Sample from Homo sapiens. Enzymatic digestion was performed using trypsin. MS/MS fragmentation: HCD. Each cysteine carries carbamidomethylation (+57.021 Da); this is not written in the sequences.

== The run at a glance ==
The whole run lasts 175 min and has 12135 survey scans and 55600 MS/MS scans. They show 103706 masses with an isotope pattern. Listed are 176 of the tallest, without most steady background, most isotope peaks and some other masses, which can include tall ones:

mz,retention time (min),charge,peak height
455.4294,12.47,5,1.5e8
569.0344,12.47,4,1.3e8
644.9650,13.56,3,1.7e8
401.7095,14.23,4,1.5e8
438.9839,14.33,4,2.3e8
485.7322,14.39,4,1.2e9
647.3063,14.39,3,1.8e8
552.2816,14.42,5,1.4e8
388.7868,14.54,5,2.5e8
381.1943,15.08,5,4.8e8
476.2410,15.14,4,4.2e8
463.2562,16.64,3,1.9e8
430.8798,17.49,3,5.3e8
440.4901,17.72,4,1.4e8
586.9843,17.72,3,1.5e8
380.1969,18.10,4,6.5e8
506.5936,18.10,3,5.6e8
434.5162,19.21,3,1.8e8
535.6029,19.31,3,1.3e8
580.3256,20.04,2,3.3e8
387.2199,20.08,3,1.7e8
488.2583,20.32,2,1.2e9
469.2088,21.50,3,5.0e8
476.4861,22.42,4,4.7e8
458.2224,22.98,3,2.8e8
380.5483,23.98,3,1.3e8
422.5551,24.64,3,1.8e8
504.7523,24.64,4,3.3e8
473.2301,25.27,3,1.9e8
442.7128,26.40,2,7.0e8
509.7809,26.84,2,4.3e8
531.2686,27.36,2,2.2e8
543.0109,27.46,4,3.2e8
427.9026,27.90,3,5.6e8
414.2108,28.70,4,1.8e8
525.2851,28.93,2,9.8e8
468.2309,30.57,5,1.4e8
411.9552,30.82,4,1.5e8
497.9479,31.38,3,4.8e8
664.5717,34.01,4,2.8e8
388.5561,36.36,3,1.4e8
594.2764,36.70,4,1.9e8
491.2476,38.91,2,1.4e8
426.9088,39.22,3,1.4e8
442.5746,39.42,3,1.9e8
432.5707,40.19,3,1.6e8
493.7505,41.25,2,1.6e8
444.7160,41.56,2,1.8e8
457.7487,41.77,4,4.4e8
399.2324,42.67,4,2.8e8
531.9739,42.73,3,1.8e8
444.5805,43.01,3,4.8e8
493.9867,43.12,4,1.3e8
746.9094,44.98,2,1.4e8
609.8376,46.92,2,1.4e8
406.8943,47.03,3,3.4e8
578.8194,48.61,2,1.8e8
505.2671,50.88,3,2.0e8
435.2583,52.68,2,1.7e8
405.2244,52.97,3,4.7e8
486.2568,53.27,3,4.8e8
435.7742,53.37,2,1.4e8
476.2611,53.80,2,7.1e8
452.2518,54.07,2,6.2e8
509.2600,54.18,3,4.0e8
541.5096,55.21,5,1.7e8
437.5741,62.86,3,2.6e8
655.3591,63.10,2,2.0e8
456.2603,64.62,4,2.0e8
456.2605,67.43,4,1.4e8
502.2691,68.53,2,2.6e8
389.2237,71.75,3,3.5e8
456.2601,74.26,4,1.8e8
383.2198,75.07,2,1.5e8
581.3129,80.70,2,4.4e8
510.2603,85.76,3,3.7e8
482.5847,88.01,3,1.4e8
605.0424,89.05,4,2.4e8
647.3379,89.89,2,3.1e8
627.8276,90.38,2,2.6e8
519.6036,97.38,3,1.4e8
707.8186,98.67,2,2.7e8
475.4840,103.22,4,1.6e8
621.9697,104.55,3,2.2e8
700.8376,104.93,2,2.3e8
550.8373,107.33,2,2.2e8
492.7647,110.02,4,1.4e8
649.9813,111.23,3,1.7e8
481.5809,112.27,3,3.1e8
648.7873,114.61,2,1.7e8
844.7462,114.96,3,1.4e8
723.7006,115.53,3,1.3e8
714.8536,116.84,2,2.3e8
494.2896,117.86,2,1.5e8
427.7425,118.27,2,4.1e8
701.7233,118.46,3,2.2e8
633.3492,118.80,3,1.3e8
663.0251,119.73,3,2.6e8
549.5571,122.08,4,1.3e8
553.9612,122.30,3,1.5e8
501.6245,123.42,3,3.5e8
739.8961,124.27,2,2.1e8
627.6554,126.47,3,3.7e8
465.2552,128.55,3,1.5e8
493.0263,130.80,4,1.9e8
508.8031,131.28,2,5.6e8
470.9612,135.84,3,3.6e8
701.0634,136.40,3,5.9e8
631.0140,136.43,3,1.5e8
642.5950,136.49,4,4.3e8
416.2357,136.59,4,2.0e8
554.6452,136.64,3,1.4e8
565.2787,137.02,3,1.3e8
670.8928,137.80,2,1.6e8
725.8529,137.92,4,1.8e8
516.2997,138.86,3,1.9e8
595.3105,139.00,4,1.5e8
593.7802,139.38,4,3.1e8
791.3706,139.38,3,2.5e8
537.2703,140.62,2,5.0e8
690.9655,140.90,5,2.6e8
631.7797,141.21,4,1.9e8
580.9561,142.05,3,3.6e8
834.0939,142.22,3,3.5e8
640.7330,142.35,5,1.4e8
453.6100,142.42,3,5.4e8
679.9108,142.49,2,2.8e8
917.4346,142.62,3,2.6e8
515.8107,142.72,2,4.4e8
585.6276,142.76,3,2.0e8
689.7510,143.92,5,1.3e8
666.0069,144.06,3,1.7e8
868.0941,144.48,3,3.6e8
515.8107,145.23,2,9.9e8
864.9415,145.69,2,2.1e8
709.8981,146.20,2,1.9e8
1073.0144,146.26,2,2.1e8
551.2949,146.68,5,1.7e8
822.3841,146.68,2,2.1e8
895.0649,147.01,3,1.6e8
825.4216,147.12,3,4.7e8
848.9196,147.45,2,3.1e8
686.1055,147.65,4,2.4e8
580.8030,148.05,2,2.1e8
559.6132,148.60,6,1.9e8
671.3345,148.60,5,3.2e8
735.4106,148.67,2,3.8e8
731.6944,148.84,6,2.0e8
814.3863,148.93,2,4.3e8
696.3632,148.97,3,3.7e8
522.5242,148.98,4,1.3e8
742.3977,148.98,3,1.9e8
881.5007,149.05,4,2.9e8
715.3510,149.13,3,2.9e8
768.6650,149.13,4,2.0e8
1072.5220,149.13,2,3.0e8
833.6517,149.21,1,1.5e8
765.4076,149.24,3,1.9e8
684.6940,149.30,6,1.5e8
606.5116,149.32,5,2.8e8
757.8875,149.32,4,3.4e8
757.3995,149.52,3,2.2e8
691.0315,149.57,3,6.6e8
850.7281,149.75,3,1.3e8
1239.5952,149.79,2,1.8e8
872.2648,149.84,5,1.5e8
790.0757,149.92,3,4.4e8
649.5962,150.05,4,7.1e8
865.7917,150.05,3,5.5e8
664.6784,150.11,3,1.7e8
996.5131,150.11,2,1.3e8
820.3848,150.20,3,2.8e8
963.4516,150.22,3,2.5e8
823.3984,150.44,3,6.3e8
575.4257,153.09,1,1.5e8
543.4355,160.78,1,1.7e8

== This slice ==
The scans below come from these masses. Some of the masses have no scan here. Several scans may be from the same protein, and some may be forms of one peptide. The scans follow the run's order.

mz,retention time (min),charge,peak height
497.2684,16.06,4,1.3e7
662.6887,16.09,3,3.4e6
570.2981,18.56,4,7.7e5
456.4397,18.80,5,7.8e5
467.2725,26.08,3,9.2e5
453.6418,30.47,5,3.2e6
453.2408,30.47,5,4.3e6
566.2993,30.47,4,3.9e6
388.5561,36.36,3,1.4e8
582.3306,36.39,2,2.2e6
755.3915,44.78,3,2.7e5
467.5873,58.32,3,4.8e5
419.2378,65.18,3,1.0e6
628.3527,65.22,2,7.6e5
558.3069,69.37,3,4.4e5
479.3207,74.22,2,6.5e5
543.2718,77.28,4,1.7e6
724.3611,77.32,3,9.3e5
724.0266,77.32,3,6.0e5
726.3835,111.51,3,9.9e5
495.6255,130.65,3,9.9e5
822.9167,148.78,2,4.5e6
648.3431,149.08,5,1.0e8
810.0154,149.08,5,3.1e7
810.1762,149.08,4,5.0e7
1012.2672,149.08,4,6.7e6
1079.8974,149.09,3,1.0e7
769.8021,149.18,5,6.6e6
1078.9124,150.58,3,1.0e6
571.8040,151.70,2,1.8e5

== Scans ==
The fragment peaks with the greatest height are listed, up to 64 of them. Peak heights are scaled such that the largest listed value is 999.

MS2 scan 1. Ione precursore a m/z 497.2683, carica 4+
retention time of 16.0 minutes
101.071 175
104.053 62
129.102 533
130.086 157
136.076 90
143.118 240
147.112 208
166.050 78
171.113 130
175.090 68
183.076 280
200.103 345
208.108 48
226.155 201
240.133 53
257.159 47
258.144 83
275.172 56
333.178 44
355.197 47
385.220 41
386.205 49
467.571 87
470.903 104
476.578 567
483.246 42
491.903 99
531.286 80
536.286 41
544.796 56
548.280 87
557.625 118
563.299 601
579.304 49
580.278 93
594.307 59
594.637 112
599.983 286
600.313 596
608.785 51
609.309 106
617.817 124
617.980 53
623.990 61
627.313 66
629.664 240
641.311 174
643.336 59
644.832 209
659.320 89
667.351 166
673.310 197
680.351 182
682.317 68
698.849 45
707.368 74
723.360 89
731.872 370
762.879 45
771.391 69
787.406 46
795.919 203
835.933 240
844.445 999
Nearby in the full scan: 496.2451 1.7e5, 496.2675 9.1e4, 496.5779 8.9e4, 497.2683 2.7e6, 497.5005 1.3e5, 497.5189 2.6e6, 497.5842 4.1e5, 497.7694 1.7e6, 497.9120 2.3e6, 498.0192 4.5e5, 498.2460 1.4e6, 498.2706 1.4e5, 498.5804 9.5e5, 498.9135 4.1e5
Fragment ions: 844.445 is y13++, 563.299 is y13+++, 129.102 is y1-H2O, 731.872 is y11++, 200.103 is int AQ, 835.933 is y13-NH3++, 629.664 is y15+++, 143.118 is a2, 147.112 is y1, 795.919 is y12++, 226.155 is int PK, 101.071 is Imm-Q, 667.351 is y10++, 130.086 is y1-NH3, 171.113 is b2, 617.817 is y9++, 609.309 is y9-NH3++, 136.076 is Imm-Y, 723.360 is y11-NH3++, 548.280 is int EVYR, 258.144 is y2-NH3, 531.286 is y4, 275.172 is y2, 386.205 is y3-NH3, 355.197 is int PKE, 257.159 is y2-H2O, 787.406 is y6, 385.220 is y3-H2O, 536.286 is y8++
Rank 1: VAQPKEVYRQQQQQQK
Probability correct: 0.99

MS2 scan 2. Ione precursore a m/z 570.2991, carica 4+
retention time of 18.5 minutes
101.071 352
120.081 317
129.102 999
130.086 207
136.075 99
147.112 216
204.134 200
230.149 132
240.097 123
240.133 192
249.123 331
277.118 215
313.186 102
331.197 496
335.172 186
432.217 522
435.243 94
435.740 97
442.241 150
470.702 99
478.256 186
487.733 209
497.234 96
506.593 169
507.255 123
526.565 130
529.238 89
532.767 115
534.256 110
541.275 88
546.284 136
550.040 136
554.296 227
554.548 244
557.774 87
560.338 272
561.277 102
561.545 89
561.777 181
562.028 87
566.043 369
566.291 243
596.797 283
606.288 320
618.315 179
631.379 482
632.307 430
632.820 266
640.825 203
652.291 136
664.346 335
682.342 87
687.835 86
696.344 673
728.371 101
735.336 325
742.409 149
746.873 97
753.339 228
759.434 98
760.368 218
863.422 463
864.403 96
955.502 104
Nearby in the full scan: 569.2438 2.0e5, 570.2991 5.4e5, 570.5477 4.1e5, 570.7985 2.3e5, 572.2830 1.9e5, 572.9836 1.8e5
Fragment ions: 129.102 is y1-H2O, 696.344 is b11++, 331.197 is y3, 631.379 is y6, 632.307 is b10++, 566.043 is prec-NH3++++, 101.071 is a1, 596.797 is b9++, 560.338 is y5, 554.548 is prec-CH4SO++++ isotope, 566.291 is prec-NH3++++ isotope, 554.296 is prec-CH4SO++++, 760.368 is b12++, 147.112 is y1, 130.086 is y1-NH3, 742.409 is y13++, 230.149 is y4++, 507.255 is b12+++, 532.767 is b8++, 313.186 is y3-H2O, 136.075 is Imm-Y, 759.434 is y7, 435.740 is y8-NH3++, 435.243 is y8-H2O++, 682.342 is b17+++, 687.835 is b11-NH3++
Rank 1: QRAEYM(ox)RIQAQQQATKPSK
Probability correct: 0.99
Likely also present: FEKEAAEMGK (2+), giving 204.134 is y2, 277.118 is b2, 335.172 is y3, 534.256 is b4, 606.288 is y6, 735.336 is y7, 863.422 is y8

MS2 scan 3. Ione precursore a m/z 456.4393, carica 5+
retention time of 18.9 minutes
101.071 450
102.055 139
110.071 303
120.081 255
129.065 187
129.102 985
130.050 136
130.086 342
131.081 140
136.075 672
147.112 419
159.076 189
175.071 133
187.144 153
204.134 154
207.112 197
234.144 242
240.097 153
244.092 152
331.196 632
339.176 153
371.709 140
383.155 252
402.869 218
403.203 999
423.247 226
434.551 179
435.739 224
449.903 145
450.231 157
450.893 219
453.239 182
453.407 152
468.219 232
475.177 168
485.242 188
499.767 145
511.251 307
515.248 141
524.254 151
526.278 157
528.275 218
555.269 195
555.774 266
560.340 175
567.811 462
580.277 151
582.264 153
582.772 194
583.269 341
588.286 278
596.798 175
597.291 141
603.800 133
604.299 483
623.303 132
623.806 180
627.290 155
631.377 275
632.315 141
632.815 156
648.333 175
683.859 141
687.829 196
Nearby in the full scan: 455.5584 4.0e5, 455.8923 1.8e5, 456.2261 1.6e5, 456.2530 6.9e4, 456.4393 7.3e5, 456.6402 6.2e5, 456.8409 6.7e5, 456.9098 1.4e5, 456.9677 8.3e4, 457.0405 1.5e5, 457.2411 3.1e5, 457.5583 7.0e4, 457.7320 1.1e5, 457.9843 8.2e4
The same neutral mass as scan 2, in a different charge state and at about the same time. Recurring here: that scan's b9++, b10++, y1, y3, y5 and y6.
Fragment ions: 129.102 is y1-H2O, 136.075 is Imm-Y, 331.196 is y3, 101.071 is a1, 147.112 is y1, 130.086 is y1-NH3, 588.286 is b9-NH3++, 631.377 is y6, 234.144 is y2, 468.219 is b4-NH3, 435.739 is y8-NH3++, 687.829 is b11-NH3++, 485.242 is b4, 623.806 is b10-NH3++, 560.340 is y5, 596.798 is b9++, 632.815 is b10++ isotope, 339.176 is b3-NH3, 524.254 is b8-NH3++, 499.767 is y9-NH3++, 632.315 is b10++, 371.709 is y7-NH3++, 102.055 is Imm-E, 623.303 is b10-H2O++
Rank 1: QRAEYM(ox)RIQAQQQATKPSK
Probability correct: 0.90

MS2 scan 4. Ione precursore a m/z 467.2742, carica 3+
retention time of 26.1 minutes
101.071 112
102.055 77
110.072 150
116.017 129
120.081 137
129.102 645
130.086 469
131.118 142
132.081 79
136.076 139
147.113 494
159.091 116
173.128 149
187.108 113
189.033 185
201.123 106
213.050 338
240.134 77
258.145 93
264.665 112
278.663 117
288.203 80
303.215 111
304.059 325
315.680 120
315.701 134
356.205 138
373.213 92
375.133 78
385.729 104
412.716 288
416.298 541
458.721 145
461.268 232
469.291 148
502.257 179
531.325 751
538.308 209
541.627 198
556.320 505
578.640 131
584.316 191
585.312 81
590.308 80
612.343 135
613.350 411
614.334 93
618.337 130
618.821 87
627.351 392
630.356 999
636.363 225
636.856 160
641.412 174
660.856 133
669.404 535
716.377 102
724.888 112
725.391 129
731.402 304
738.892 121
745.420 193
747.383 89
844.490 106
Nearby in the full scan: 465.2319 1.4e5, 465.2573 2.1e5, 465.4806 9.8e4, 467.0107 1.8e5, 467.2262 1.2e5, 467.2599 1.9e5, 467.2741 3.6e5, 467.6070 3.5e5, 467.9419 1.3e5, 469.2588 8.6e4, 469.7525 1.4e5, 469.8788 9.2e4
Fragment ions: 630.356 is y5, 129.102 is y1-H2O, 669.404 is b6, 556.320 is b5, 147.113 is y1, 130.086 is y1-NH3, 627.351 is b11++, 731.402 is y6, 461.268 is prec-H2O+++, 538.308 is b5-H2O, 641.412 is a6, 469.291 is b4, 356.205 is b3, 612.343 is y5-H2O, 315.680 is y5++, 278.663 is b5++, 101.071 is Imm-Q, 844.490 is y7, 385.729 is b7++, 258.145 is y2-H2O, 102.055 is Imm-E
Rank 1: ARQLSLTPRTEK
Probability correct: 0.99

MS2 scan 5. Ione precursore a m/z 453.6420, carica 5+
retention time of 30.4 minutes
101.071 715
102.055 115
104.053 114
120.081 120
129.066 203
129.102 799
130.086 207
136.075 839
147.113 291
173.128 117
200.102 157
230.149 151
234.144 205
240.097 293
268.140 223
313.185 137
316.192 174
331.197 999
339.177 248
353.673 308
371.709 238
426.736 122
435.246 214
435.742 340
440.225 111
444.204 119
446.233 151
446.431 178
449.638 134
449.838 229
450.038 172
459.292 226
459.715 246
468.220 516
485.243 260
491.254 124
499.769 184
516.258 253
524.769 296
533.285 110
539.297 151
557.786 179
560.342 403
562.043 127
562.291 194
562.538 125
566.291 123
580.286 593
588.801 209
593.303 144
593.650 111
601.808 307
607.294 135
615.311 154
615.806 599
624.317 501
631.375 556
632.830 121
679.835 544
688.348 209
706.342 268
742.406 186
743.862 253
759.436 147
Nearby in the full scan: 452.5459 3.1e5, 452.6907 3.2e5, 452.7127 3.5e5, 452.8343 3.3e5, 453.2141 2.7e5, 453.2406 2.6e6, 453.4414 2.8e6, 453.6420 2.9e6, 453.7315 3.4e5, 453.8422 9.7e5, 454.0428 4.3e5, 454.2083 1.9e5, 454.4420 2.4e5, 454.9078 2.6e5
Fragment ions: 331.197 is y3, 136.075 is Imm-Y, 129.102 is y1-H2O, 101.071 is a1, 615.806 is b10-NH3++, 580.286 is b9-NH3++, 631.375 is y6, 679.835 is b11-NH3++, 468.220 is b4-NH3, 624.317 is b10++, 560.342 is y5, 435.742 is y8-NH3++, 524.769 is b8++, 147.113 is y1, 485.243 is b4, 516.258 is b8-NH3++, 743.862 is b12-NH3++, 339.177 is b3-NH3, 459.715 is b7-NH3++, 371.709 is y7-NH3++, 449.838 is prec-NH3^5, 459.292 is y4, 268.140 is b2-NH3, 435.246 is y8-H2O++, 588.801 is b9++, 688.348 is b11++, 130.086 is y1-NH3, 234.144 is y2, 499.769 is y9-NH3++, 316.192 is y6++, 450.038 is prec-NH3^5 isotope, 200.102 is int QA, 615.311 is b10-H2O++, 230.149 is y4++, 759.436 is y7, 313.185 is y3-H2O, 449.638 is prec-H2O^5, 102.055 is Imm-E, 104.053 is Imm-M
Rank 1: QRAEYMRIQAQQQATKPSK via the M+2 peak
Probability correct: 0.99

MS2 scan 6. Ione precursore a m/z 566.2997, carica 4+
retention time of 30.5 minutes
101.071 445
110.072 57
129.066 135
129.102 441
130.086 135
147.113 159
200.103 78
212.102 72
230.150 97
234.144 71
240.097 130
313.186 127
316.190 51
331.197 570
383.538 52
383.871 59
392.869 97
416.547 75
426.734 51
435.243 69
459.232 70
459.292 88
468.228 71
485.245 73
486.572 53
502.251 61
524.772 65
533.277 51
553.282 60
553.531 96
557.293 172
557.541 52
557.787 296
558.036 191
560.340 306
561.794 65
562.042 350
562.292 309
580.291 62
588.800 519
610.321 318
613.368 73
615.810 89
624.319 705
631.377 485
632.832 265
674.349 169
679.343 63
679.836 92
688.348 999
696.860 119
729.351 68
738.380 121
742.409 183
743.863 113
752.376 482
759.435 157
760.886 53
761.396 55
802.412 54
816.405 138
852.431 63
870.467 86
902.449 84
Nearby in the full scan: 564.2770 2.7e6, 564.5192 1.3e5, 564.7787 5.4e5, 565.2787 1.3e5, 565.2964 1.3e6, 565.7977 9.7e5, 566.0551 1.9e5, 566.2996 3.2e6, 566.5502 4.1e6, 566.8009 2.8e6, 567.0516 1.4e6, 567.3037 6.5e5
Against scan 3, this peptide measures about 15.99 Da lighter. Recurring here: that scan's b4, y1, y2, y3, y5 and y6. Shifted by that mass, divided by the ion's charge: that scan's b9++ to 588.800, b10++ to 624.319.
Fragment ions: 688.348 is b11++, 624.319 is b10++, 331.197 is y3, 588.800 is b9++, 631.377 is y6, 752.376 is b12++, 101.071 is a1, 129.102 is y1-H2O, 562.042 is prec-NH3++++, 562.292 is prec-NH3++++ isotope, 560.340 is y5, 147.113 is y1, 759.435 is y7, 816.405 is b13++, 130.086 is y1-NH3, 313.186 is y3-H2O, 743.863 is b12-NH3++, 230.150 is y4++, 392.869 is b9+++, 679.836 is b11-NH3++, 615.810 is b10-NH3++, 459.292 is y4, 870.467 is y8-NH3, 902.449 is b15++, 200.103 is int QA, 416.547 is b10+++, 613.368 is y6-H2O, 485.245 is b4, 468.228 is b7++, 234.144 is y2, 459.232 is b11+++, 435.243 is y8-H2O++, 561.794 is prec-H2O++++, 524.772 is b8++, 679.343 is b11-H2O++, 580.291 is b9-NH3++, 316.190 is y6++
Rank 1: QRAEYMRIQAQQQATKPSK
Probability correct: 0.99

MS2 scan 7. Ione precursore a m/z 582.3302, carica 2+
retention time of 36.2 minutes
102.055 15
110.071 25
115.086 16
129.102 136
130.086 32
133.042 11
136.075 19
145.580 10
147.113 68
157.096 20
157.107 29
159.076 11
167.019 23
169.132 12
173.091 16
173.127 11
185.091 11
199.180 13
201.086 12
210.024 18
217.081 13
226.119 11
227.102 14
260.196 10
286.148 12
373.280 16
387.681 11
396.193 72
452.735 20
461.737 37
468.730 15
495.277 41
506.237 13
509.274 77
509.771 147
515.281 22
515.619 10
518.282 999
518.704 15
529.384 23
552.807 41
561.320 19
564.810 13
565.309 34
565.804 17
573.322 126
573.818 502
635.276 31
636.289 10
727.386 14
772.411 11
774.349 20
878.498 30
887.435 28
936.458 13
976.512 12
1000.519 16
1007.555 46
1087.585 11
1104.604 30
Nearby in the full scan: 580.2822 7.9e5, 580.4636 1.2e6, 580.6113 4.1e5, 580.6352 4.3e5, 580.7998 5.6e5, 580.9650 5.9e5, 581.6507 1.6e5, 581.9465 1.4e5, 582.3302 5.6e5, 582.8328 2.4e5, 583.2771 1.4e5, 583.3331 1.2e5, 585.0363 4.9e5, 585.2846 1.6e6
Fragment ions: 573.818 is prec-NH3++, 129.102 is y1-H2O, 573.322 is prec-H2O++, 509.274 is b8++, 396.193 is b6++, 147.113 is y1, 1007.555 is y8, 495.277 is y8-H2O++, 130.086 is y1-NH3, 635.276 is b5, 878.498 is y7, 887.435 is b7-NH3, 529.384 is y4, 452.735 is b7++, 774.349 is b6-NH3, 136.075 is Imm-Y, 373.280 is y3, 1000.519 is b8-NH3, 102.055 is Imm-E, 506.237 is b4, 286.148 is b2, 387.681 is b6-NH3++, 260.196 is y2
Rank 1: REGYERLLK
Probability correct: 0.99

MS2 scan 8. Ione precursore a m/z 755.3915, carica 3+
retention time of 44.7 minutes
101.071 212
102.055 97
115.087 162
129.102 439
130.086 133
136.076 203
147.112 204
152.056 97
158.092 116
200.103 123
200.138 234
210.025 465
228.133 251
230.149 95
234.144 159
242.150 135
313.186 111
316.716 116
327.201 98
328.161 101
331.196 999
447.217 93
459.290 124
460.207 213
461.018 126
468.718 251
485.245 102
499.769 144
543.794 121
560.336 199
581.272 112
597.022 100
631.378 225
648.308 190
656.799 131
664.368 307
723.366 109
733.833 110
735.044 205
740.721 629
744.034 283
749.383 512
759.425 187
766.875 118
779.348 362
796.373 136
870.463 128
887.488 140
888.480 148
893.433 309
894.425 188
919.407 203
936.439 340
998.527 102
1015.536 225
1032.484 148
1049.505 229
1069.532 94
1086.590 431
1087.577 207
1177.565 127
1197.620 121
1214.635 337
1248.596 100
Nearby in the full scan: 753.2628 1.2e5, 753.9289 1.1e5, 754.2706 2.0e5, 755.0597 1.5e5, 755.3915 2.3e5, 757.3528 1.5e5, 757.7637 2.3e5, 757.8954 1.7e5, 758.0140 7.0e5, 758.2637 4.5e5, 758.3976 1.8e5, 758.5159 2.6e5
Fragment ions: 331.196 is y3, 749.383 is prec-NH3+++, 129.102 is y1-H2O, 1086.590 is y10, 936.439 is b7, 1214.635 is y11, 664.368 is y12++, 468.718 is b7++, 1049.505 is b8, 1015.536 is y9, 631.378 is y6, 460.207 is b7-NH3++, 101.071 is Imm-Q, 147.112 is y1, 919.407 is b7-NH3, 136.076 is Imm-Y, 560.336 is y5, 894.425 is b15-NH3++, 759.425 is y7, 234.144 is y2, 1032.484 is b8-NH3, 499.769 is y9-NH3++, 887.488 is y8, 242.150 is int IQ, 130.086 is y1-NH3, 870.463 is y8-NH3, 1177.565 is b9, 459.290 is y4, 200.103 is int QA, 1197.620 is y11-NH3, 543.794 is y10++, 313.186 is y3-H2O, 998.527 is y9-NH3, 328.161 is int QAQ, 1248.596 is b10, 327.201 is int TKP, 102.055 is a1, 230.149 is y4++
Rank 1: Q(deam)RAEYMRIQAQQQATKPSK via the M+1 peak
Probability correct: 0.60
Not ruled out: QRAEYMRIQ(deam)AQQQATKPSK via the M+1 peak - 0.25

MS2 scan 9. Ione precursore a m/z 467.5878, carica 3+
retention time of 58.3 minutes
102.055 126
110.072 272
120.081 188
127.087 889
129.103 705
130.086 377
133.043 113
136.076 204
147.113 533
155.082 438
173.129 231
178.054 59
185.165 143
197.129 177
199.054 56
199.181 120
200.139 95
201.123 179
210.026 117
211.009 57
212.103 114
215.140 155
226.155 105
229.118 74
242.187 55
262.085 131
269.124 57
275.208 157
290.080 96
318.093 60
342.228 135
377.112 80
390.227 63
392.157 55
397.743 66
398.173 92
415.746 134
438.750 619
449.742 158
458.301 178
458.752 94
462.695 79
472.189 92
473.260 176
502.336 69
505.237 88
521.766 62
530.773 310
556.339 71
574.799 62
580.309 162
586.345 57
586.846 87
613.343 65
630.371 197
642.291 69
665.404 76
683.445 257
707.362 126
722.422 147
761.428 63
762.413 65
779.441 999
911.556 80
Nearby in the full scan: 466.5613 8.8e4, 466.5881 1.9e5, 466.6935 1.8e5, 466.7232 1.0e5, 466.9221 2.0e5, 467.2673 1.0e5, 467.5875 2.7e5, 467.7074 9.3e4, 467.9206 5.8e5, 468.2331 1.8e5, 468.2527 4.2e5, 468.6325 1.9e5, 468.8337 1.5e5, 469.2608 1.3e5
Fragment ions: 129.103 is y1-H2O, 147.113 is y1, 130.086 is y1-NH3, 683.445 is y6, 458.301 is y4, 342.228 is y6++, 262.085 is a2, 102.055 is Imm-E, 133.043 is a1, 290.080 is b2, 472.189 is b4-H2O, 377.112 is b3, 911.556 is y8, 556.339 is y10++, 397.743 is y7-H2O++, 242.187 is y2-H2O
Rank 1: CESIVEPKPTLK
Probability correct: 0.99

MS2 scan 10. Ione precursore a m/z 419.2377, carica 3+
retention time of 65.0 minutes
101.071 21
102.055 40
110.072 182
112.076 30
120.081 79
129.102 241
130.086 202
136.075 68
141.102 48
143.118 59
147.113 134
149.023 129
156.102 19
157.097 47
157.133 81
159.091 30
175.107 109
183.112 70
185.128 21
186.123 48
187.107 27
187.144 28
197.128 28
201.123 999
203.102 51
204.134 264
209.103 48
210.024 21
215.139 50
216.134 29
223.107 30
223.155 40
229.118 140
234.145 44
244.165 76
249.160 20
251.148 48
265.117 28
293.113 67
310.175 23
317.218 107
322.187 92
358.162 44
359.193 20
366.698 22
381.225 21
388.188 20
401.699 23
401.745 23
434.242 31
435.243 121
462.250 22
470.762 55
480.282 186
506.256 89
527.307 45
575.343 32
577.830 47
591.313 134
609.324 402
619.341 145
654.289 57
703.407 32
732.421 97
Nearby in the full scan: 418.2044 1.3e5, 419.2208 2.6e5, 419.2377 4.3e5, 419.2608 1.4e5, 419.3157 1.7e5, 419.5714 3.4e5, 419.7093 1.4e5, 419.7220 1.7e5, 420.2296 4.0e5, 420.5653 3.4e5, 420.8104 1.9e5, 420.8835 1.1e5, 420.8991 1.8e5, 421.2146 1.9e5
Fragment ions: 129.102 is y1-H2O, 130.086 is y1-NH3, 110.072 is Imm-H, 619.341 is y6, 147.113 is y1, 435.243 is y8++, 175.107 is a2, 732.421 is y7, 322.187 is int LAH, 506.256 is y5, 470.762 is y9++, 203.102 is b2, 577.830 is y11++, 527.307 is y10++, 234.145 is y2, 216.134 is y2-H2O, 310.175 is y6++, 462.250 is y9-NH3++
Rank 1: TTLAHIIASNSK
Probability correct: 0.99

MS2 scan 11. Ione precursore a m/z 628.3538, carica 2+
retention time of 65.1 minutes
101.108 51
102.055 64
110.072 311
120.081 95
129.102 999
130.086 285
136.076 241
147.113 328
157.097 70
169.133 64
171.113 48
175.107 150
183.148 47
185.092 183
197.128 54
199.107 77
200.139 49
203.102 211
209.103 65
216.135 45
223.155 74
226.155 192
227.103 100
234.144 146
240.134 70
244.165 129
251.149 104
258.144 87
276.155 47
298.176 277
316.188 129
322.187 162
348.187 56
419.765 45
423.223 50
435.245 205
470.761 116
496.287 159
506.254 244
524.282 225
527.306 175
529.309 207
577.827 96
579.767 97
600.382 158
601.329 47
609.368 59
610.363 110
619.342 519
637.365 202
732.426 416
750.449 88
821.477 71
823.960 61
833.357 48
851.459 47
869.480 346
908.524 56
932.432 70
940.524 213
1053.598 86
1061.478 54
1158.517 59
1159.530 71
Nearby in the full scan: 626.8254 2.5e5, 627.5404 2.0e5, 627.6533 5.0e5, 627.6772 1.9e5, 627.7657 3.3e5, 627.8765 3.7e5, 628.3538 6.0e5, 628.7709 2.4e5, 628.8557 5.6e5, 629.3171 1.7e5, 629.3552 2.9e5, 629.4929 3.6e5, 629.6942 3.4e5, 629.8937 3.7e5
Same neutral mass as scan 10, in a different charge state and at about the same time. Recurring here: that scan's y2, y5, y6, y7, y8++, y9++, y10++ and y11++.
Fragment ions: 129.102 is y1-H2O, 619.342 is y6, 732.426 is y7, 869.480 is y8, 147.113 is y1, 110.072 is Imm-H, 130.086 is y1-NH3, 298.176 is b3-H2O, 506.254 is y5, 524.282 is b5, 940.524 is y9, 203.102 is b2, 435.245 is y8++, 637.365 is b6, 185.092 is b2-H2O, 527.306 is y10++, 322.187 is int LAH, 496.287 is a5, 175.107 is a2, 234.144 is y2, 316.188 is b3, 470.761 is y9++, 251.149 is int HI, 577.827 is y11++, 750.449 is b7, 1053.598 is y10, 223.155 is int HI-CO, 821.477 is b8, 209.103 is int AH, 609.368 is a6, 908.524 is b9, 348.187 is y3, 101.108 is Imm-K, 851.459 is y8-H2O, 601.329 is y6-H2O, 216.135 is y2-H2O
Rank 1: TTLAHIIASNSK
Probability correct: 0.99

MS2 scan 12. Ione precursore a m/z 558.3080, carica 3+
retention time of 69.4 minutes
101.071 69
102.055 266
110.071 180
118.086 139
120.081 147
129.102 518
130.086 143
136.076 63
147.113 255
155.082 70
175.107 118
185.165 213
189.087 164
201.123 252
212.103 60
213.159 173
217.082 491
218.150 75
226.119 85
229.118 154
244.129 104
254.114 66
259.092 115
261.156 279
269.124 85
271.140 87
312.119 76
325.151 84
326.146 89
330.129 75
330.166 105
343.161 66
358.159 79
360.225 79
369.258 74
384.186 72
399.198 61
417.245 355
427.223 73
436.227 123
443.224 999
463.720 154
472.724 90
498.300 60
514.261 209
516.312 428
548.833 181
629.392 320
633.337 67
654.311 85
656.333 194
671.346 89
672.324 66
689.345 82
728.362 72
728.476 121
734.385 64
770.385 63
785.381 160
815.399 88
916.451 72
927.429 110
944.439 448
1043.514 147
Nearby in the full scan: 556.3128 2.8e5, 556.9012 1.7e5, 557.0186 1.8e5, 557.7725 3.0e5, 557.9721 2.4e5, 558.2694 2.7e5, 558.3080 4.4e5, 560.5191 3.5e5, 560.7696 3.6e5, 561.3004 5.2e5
Fragment ions: 129.102 is y1-H2O, 944.439 is b9, 516.312 is y5, 417.245 is y4, 629.392 is y6, 261.156 is y2, 102.055 is Imm-E, 147.113 is y1, 463.720 is b9-H2O++, 1043.514 is b10, 130.086 is y1-NH3, 728.476 is y7, 244.129 is y2-NH3, 472.724 is b9++, 671.346 is b6, 815.399 is b8, 271.140 is int GVN, 654.311 is b6-NH3, 360.225 is y3, 916.451 is a9, 728.362 is b7, 101.071 is a1, 399.198 is b8-H2O++
Rank 1: QARIDSGSEVIVGVNK via the M+1 peak
Probability correct: 0.99

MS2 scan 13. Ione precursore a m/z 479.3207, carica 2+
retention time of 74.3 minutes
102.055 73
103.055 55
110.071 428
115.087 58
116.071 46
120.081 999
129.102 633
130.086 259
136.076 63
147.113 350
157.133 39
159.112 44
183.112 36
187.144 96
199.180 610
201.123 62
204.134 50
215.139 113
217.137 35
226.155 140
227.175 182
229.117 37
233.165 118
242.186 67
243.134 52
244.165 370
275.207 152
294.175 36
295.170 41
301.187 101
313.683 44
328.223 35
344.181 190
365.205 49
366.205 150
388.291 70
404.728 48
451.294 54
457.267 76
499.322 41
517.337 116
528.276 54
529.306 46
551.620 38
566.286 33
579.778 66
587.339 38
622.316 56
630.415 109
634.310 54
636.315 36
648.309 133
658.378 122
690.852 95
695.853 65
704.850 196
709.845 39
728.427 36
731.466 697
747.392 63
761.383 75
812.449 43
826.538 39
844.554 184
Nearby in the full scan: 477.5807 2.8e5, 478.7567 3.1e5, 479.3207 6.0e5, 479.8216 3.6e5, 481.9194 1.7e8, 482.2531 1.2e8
Fragment ions: 731.466 is y6, 129.102 is y1-H2O, 199.180 is a2, 147.113 is y1, 130.086 is y1-NH3, 344.181 is int TIE, 844.554 is y7, 227.175 is b2, 275.207 is y2, 517.337 is y4, 630.415 is y5, 457.267 is int LTIE, 102.055 is Imm-E, 388.291 is y3, 499.322 is y4-H2O, 826.538 is y7-H2O, 328.223 is b3
Rank 1: ILTIEIKK
Probability correct: 0.99

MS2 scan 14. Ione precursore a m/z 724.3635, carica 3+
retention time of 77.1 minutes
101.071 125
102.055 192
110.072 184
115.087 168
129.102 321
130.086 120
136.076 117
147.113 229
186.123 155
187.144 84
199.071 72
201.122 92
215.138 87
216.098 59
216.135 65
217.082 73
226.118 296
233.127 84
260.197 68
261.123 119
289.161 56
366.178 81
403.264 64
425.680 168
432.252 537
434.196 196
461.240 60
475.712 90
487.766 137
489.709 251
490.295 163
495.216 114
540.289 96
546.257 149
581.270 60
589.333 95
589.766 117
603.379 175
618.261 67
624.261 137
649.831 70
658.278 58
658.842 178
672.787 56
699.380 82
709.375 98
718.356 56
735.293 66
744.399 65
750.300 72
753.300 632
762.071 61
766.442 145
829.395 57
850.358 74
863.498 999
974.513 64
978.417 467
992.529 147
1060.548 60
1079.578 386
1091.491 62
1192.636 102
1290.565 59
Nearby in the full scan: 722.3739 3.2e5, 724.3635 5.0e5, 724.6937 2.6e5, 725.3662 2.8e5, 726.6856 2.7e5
Fragment ions: 863.498 is y7, 753.300 is b6, 432.252 is y7++, 978.417 is b8, 1079.578 is y9, 129.102 is y1-H2O, 226.118 is int PQ, 489.709 is b8++, 147.113 is y1, 102.055 is Imm-E, 110.072 is Imm-H, 603.379 is y5, 425.680 is b7++, 490.295 is y4, 546.257 is b9++, 992.529 is y8, 766.442 is y6, 487.766 is y8-H2O++, 624.261 is b5, 101.071 is Imm-Q, 130.086 is y1-NH3, 261.123 is int PY, 589.766 is b10++, 136.076 is Imm-Y, 495.216 is b4, 1192.636 is y10, 709.375 is y12++, 540.289 is y9++, 589.333 is int PYLSK, 201.122 is a2, 233.127 is int PY-CO, 366.178 is b3, 850.358 is b7, 217.082 is int SE, 199.071 is int SE-H2O, 735.293 is b6-H2O, 216.135 is int SK, 974.513 is y8-H2O, 403.264 is y3, 1091.491 is b9, 461.240 is int PYLS, 1290.565 is b11-NH3, 718.356 is prec-NH3+++
Rank 1: LDHEEEPQLSEPYLSKQK via the M+1 peak
Probability correct: 0.99

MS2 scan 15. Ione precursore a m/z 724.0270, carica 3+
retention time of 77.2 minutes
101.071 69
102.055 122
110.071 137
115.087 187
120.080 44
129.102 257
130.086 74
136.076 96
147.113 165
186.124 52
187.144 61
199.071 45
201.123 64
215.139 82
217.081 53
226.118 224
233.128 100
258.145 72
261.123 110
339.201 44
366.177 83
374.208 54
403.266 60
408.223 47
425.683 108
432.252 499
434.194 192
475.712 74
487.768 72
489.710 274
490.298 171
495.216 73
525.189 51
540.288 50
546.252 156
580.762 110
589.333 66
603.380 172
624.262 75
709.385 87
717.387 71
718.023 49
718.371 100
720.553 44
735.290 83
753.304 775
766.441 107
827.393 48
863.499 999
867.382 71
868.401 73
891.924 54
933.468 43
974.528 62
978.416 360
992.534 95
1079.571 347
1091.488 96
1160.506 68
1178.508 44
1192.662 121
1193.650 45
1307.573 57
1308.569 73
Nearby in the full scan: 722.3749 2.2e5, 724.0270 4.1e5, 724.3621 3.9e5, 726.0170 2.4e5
Fragment ions: 863.499 is y7, 753.304 is b6, 432.252 is y7++, 978.416 is b8, 1079.571 is y9, 489.710 is b8++, 129.102 is y1-H2O, 226.118 is int PQ, 603.380 is y5, 490.298 is y4, 147.113 is y1, 546.252 is b9++, 110.071 is Imm-H, 102.055 is Imm-E, 1192.662 is y10, 261.123 is int PY, 580.762 is b10-H2O++, 425.683 is b7++, 766.441 is y6, 233.128 is int PY-CO, 136.076 is Imm-Y, 1091.488 is b9, 992.534 is y8, 709.385 is y12++, 366.177 is b3, 735.290 is b6-H2O, 624.262 is b5, 130.086 is y1-NH3, 1308.569 is b11 isotope, 495.216 is b4, 258.145 is y2-NH3, 487.768 is y8-H2O++, 717.387 is int PYLSKQ, 101.071 is Imm-Q, 1160.506 is b10-H2O, 589.333 is int PYLSK, 201.123 is a2, 974.528 is y8-H2O, 403.266 is y3, 1307.573 is b11, 374.208 is int PYL, 217.081 is int SE, 525.189 is int HEEE, 540.288 is y9++, 718.023 is prec-H2O+++, 199.071 is int SE-H2O, 339.201 is int PQL
Rank 1: LDHEEEPQLSEPYLSKQK
Probability correct: 0.99

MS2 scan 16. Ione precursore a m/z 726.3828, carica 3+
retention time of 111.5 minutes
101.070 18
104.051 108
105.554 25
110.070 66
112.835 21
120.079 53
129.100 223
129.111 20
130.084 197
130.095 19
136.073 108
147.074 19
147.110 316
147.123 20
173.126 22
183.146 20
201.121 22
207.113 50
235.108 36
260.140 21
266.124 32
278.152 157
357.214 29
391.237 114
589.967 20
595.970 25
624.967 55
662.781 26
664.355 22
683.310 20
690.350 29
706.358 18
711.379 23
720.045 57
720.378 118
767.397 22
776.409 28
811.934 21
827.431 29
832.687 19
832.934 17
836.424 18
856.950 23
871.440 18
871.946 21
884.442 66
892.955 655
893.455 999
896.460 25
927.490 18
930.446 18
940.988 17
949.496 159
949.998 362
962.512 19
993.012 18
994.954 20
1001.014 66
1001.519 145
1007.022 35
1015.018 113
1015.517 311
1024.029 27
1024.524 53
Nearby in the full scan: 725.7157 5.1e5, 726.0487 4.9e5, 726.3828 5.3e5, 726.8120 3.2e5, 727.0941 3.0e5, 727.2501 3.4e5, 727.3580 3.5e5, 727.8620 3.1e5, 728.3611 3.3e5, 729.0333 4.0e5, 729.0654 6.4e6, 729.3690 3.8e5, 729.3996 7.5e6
Fragment ions: 893.455 is b16++ isotope, 892.955 is b16++, 949.998 is b17++ isotope, 147.110 is y1, 1015.517 is b18++ isotope, 130.084 is y1-NH3, 949.496 is b17++, 278.152 is y2, 720.378 is prec-NH3+++ isotope, 391.237 is y3, 1015.018 is b18++, 104.051 is Imm-M, 136.073 is Imm-Y, 884.442 is b16-NH3++, 110.070 is Imm-H, 720.045 is prec-NH3+++, 207.113 is a2, 235.108 is b2, 690.350 is y6-H2O, 776.409 is b14-NH3++, 260.140 is y2-H2O, 962.512 is y17-NH3++, 940.988 is b17-NH3++
Rank 1: YATAEIRRHLANATTDLMK via the M+2 peak
Probability correct: 0.55

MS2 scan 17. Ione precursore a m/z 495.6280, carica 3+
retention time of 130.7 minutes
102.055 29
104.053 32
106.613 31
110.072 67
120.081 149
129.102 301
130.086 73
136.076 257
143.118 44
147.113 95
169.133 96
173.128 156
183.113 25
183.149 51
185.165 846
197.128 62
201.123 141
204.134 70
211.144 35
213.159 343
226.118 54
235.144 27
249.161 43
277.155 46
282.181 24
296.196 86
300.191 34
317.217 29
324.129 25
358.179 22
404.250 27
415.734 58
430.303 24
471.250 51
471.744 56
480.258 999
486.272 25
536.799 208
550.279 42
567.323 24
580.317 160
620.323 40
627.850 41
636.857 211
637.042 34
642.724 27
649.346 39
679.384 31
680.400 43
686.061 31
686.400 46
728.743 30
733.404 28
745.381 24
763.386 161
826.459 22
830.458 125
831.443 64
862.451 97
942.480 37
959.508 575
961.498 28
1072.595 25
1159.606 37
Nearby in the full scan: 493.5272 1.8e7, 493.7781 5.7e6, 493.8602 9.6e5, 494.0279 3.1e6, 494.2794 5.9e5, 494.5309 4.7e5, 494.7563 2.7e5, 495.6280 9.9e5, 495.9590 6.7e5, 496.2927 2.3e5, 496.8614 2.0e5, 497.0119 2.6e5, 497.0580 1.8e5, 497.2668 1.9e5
Fragment ions: 480.258 is y8++, 185.165 is a2, 959.508 is y8, 213.159 is b2, 129.102 is y1-H2O, 636.857 is y11++, 536.799 is y9++, 763.386 is y6, 580.317 is y10++, 173.128 is int LS-CO, 201.123 is int LS, 862.451 is y7, 169.133 is int PV-CO, 147.113 is y1, 130.086 is y1-NH3, 197.128 is int PV, 471.744 is y8-NH3++, 471.250 is y8-H2O++, 183.149 is int LP-CO, 686.400 is y12++, 550.279 is y4, 627.850 is y11-H2O++, 649.346 is y5, 942.480 is y8-NH3, 211.144 is int LP, 300.191 is int VLS, 1072.595 is y9, 183.113 is int LS-H2O, 745.381 is y6-H2O, 282.181 is int VLS-H2O
Rank 1: LVLSLPVNVRCSK
Probability correct: 0.90

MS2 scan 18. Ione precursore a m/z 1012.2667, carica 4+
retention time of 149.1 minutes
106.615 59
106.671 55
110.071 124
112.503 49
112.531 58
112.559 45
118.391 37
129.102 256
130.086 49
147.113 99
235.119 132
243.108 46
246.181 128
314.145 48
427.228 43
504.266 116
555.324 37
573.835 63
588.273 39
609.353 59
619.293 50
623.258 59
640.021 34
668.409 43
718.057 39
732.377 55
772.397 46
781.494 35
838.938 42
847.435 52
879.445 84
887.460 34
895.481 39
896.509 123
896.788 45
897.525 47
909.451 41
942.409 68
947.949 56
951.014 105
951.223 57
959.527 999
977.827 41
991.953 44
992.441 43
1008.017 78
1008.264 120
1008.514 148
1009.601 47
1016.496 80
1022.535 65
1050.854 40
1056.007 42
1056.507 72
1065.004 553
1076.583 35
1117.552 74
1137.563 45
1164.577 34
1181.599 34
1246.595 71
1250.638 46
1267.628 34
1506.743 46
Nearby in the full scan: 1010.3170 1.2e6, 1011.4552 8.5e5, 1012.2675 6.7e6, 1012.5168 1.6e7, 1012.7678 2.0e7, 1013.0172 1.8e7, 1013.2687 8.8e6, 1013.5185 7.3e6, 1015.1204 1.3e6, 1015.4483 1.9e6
Fragment ions: 959.527 is b18++, 1065.004 is y17++, 129.102 is y1-H2O, 1008.514 is prec-NH3++++ 2nd isotope, 235.119 is int PH, 246.181 is y2, 110.071 is Imm-H, 1008.264 is prec-NH3++++ isotope, 504.266 is y4, 951.014 is b18-NH3++, 147.113 is y1, 879.445 is y7, 1016.496 is y8, 1008.017 is prec-NH3++++, 1117.552 is y9, 1056.507 is y17-H2O++ isotope, 1246.595 is y10, 573.835 is b10++, 623.258 is int PHLCD, 609.353 is b11++, 947.949 is y15++, 732.377 is y6, 847.435 is b23+++, 619.293 is y5, 130.086 is y1-NH3, 314.145 is int NQA, 1009.601 is b9, 243.108 is int NQ, 1506.743 is y12, 668.409 is b6, 427.228 is int LNQA, 1056.007 is y17-H2O++, 1050.854 is y27+++, 718.057 is b20+++, 555.324 is b5, 781.494 is b7, 1076.583 is b20++, 1267.628 is b33+++, 640.021 is b18+++, 1181.599 is b31+++, 1164.577 is y30+++
Rank 1: KLNQALLDLHALGSARTDPHLCDFLETHFLDEEVK
Probability correct: 0.99

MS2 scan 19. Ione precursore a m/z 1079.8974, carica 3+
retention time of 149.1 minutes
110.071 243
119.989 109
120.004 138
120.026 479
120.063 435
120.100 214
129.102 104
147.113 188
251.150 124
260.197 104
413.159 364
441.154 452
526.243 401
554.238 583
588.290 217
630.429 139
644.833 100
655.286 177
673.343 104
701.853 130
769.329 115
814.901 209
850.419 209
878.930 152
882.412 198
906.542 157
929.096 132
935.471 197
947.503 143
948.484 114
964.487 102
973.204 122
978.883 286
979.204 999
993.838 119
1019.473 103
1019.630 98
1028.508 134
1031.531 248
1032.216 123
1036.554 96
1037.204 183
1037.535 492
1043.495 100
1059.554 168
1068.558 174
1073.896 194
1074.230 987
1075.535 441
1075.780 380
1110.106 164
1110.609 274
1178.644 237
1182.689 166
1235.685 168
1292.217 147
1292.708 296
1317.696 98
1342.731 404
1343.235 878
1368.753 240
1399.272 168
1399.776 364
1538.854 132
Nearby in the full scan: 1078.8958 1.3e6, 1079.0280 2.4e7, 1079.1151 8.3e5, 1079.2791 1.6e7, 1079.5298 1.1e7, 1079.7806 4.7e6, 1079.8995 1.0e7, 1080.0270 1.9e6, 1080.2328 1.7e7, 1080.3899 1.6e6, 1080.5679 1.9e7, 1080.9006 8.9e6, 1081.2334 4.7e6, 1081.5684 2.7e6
Fragment ions: 1074.230 is prec-NH3+++, 1343.235 is y24++ isotope, 554.238 is b5, 441.154 is b4, 1342.731 is y24++, 526.243 is a5, 413.159 is a4, 1399.776 is y25++ isotope, 1110.609 is y20++ isotope, 110.071 is Imm-H, 1368.753 is y11, 1178.644 is y21++, 588.290 is b10++, 814.901 is b15++, 850.419 is b16++, 882.412 is b8, 935.471 is b18++, 1073.896 is prec-H2O+++, 147.113 is y1, 655.286 is b6, 1399.272 is y25++, 1182.689 is y9, 1110.106 is y20++, 906.542 is y7, 878.930 is b17++, 630.429 is y5, 1028.508 is b20++, 1538.854 is y13, 701.853 is b13++, 251.150 is int HL, 769.329 is b7, 673.343 is b12++, 129.102 is y1-H2O, 260.197 is y2, 1019.473 is b9, 644.833 is b11++, 1019.630 is y8
Rank 1: MGDHLTNLHRLGGPEAGLGEYLFERLTLK
Probability correct: 0.99

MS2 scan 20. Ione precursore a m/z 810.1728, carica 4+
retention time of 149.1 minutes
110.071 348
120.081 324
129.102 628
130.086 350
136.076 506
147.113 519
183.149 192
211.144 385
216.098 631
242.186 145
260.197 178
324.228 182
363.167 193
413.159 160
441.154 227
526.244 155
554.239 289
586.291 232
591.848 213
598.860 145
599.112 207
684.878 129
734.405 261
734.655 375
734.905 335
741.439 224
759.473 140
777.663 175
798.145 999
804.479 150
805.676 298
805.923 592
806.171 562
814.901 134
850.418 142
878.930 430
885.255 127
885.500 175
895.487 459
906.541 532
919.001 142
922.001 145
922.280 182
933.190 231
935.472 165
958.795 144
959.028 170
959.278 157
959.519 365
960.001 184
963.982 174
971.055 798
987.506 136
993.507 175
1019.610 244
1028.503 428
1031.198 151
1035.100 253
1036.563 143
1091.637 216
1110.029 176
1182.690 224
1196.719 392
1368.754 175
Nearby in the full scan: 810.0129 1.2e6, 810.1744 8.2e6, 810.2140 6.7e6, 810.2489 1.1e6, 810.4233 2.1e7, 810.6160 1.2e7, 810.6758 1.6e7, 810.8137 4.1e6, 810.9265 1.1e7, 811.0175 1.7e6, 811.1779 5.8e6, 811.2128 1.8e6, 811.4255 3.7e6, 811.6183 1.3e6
The same neutral mass as scan 19, at another charge and at about the same time. Shared peaks include scan 19's b17++, b18++, b20++, y1, y2, y7, y9 and y11.
Fragment ions: 216.098 is int TN, 129.102 is y1-H2O, 805.923 is prec-NH3++++, 806.171 is prec-NH3++++ isotope, 906.541 is y7, 147.113 is y1, 136.076 is Imm-Y, 895.487 is y24+++, 878.930 is b17++, 1028.503 is b20++, 734.655 is y26++++ isotope, 130.086 is y1-NH3, 110.071 is Imm-H, 734.905 is y26++++ 2nd isotope, 120.081 is Imm-F, 805.676 is prec-H2O++++, 554.239 is b5, 734.405 is y26++++, 586.291 is b17+++, 933.190 is y25+++, 441.154 is b4, 1182.690 is y9, 591.848 is y9++, 260.197 is y2, 1110.029 is b21++, 993.507 is b27+++, 1368.754 is y11, 963.982 is b19++, 935.472 is b18++, 413.159 is a4, 526.244 is a5, 1031.198 is b28+++, 242.186 is y2-H2O, 850.418 is b16++, 759.473 is y6, 814.901 is b15++, 684.878 is y11++
Rank 1: MGDHLTNLHRLGGPEAGLGEYLFERLTLK
Probability correct: 0.90

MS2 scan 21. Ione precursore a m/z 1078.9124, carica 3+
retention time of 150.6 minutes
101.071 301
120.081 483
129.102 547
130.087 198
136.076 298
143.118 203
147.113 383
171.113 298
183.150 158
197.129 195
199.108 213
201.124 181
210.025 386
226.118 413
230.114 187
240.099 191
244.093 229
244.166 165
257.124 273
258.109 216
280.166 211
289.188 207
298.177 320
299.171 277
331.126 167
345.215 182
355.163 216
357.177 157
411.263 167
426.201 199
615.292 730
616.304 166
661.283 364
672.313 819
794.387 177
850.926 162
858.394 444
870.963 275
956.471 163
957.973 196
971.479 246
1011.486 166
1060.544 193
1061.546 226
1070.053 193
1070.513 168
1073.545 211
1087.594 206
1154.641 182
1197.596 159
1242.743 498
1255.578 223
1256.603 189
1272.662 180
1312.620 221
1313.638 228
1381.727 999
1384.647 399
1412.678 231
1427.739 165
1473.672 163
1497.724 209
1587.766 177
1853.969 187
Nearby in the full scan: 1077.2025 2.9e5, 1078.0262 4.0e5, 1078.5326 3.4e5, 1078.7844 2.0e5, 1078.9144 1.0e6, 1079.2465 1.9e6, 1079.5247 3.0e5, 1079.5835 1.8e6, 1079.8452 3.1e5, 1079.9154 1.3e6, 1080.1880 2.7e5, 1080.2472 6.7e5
Fragment ions: 1381.727 is y13, 672.313 is y7, 615.292 is y6, 129.102 is y1-H2O, 858.394 is y8, 147.113 is y1, 298.177 is int IPS, 101.071 is Imm-Q, 171.113 is b2, 870.963 is b16++, 971.479 is y9, 280.166 is int IPS-H2O, 143.118 is a2, 130.087 is y1-NH3, 1154.641 is b11, 411.263 is int IPSL, 357.177 is int NEI
Rank 1: AVGQDTLLRSLLETNEIPSLILWGPPGCGK
Probability correct: 0.90

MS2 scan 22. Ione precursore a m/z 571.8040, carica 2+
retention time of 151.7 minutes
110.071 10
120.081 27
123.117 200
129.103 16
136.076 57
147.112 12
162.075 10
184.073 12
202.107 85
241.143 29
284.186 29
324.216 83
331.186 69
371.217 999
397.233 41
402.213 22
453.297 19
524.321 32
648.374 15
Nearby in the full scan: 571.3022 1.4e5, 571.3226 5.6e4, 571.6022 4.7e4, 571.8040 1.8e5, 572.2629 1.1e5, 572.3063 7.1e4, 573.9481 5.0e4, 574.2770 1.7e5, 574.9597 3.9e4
Fragment ions: -
Rank 1: unassigned

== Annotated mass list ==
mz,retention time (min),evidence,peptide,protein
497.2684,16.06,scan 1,VAQPKEVYRQQQQQQK,HNRNPDL
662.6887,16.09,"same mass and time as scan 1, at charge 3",VAQPKEVYRQQQQQQK,HNRNPDL
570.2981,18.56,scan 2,QRAEYM(ox)RIQAQQQATKPSK,SRCIN1
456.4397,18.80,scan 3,QRAEYM(ox)RIQAQQQATKPSK,SRCIN1
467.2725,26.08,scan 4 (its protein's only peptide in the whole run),ARQLSLTPRTEK,MRPL39 (rests on one peptide)
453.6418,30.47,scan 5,QRAEYMRIQAQQQATKPSK via the M+2 peak,SRCIN1
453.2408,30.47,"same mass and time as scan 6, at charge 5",QRAEYMRIQAQQQATKPSK,SRCIN1
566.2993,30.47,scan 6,QRAEYMRIQAQQQATKPSK,SRCIN1
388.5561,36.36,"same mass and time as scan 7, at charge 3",REGYERLLK,FTL
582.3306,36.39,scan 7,REGYERLLK,FTL
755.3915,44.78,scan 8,Q(deam)RAEYMRIQAQQQATKPSK via the M+1 peak (uncertain),SRCIN1
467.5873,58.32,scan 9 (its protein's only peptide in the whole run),CESIVEPKPTLK,P2RX7 (rests on one peptide)
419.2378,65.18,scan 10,TTLAHIIASNSK,WRNIP1
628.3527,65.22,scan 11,TTLAHIIASNSK,WRNIP1
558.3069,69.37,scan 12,QARIDSGSEVIVGVNK via the M+1 peak,MMUT
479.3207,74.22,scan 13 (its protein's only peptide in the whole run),ILTIEIKK,DNAJB4 (rests on one peptide)
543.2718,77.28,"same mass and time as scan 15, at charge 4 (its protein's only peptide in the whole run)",LDHEEEPQLSEPYLSKQK,GDAP1L1 (rests on one peptide)
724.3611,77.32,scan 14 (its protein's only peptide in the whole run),LDHEEEPQLSEPYLSKQK via the M+1 peak,GDAP1L1 (rests on one peptide)
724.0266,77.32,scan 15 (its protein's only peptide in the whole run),LDHEEEPQLSEPYLSKQK,GDAP1L1 (rests on one peptide)
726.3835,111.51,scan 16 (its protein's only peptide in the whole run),YATAEIRRHLANATTDLMK via the M+2 peak (uncertain),"GDAP1L1, if the peptide is right (rests on one peptide)"
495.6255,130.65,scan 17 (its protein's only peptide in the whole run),LVLSLPVNVRCSK,MOXD1 (rests on one peptide)
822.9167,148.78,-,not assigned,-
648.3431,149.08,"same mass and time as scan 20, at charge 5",MGDHLTNLHRLGGPEAGLGEYLFERLTLK,FTL
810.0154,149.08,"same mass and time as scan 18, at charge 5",KLNQALLDLHALGSARTDPHLCDFLETHFLDEEVK,FTL
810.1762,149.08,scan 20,MGDHLTNLHRLGGPEAGLGEYLFERLTLK,FTL
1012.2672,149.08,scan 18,KLNQALLDLHALGSARTDPHLCDFLETHFLDEEVK,FTL
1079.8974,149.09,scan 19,MGDHLTNLHRLGGPEAGLGEYLFERLTLK,FTL
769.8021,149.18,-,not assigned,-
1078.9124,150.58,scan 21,AVGQDTLLRSLLETNEIPSLILWGPPGCGK,WRNIP1
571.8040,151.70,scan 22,not assigned,-

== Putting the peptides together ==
- Scans 7, 18, 19 and 20: 3 peptides of Ferritin light chain (FTL, P02792). These scans cover residues 60-68, 106-140 and 145-173 of its 175 residues.
- Scans 10, 11 and 21: 2 peptides of ATPase WRNIP1 (WRNIP1, Q96S55). These scans cover residues 245-286 of its 665 residues.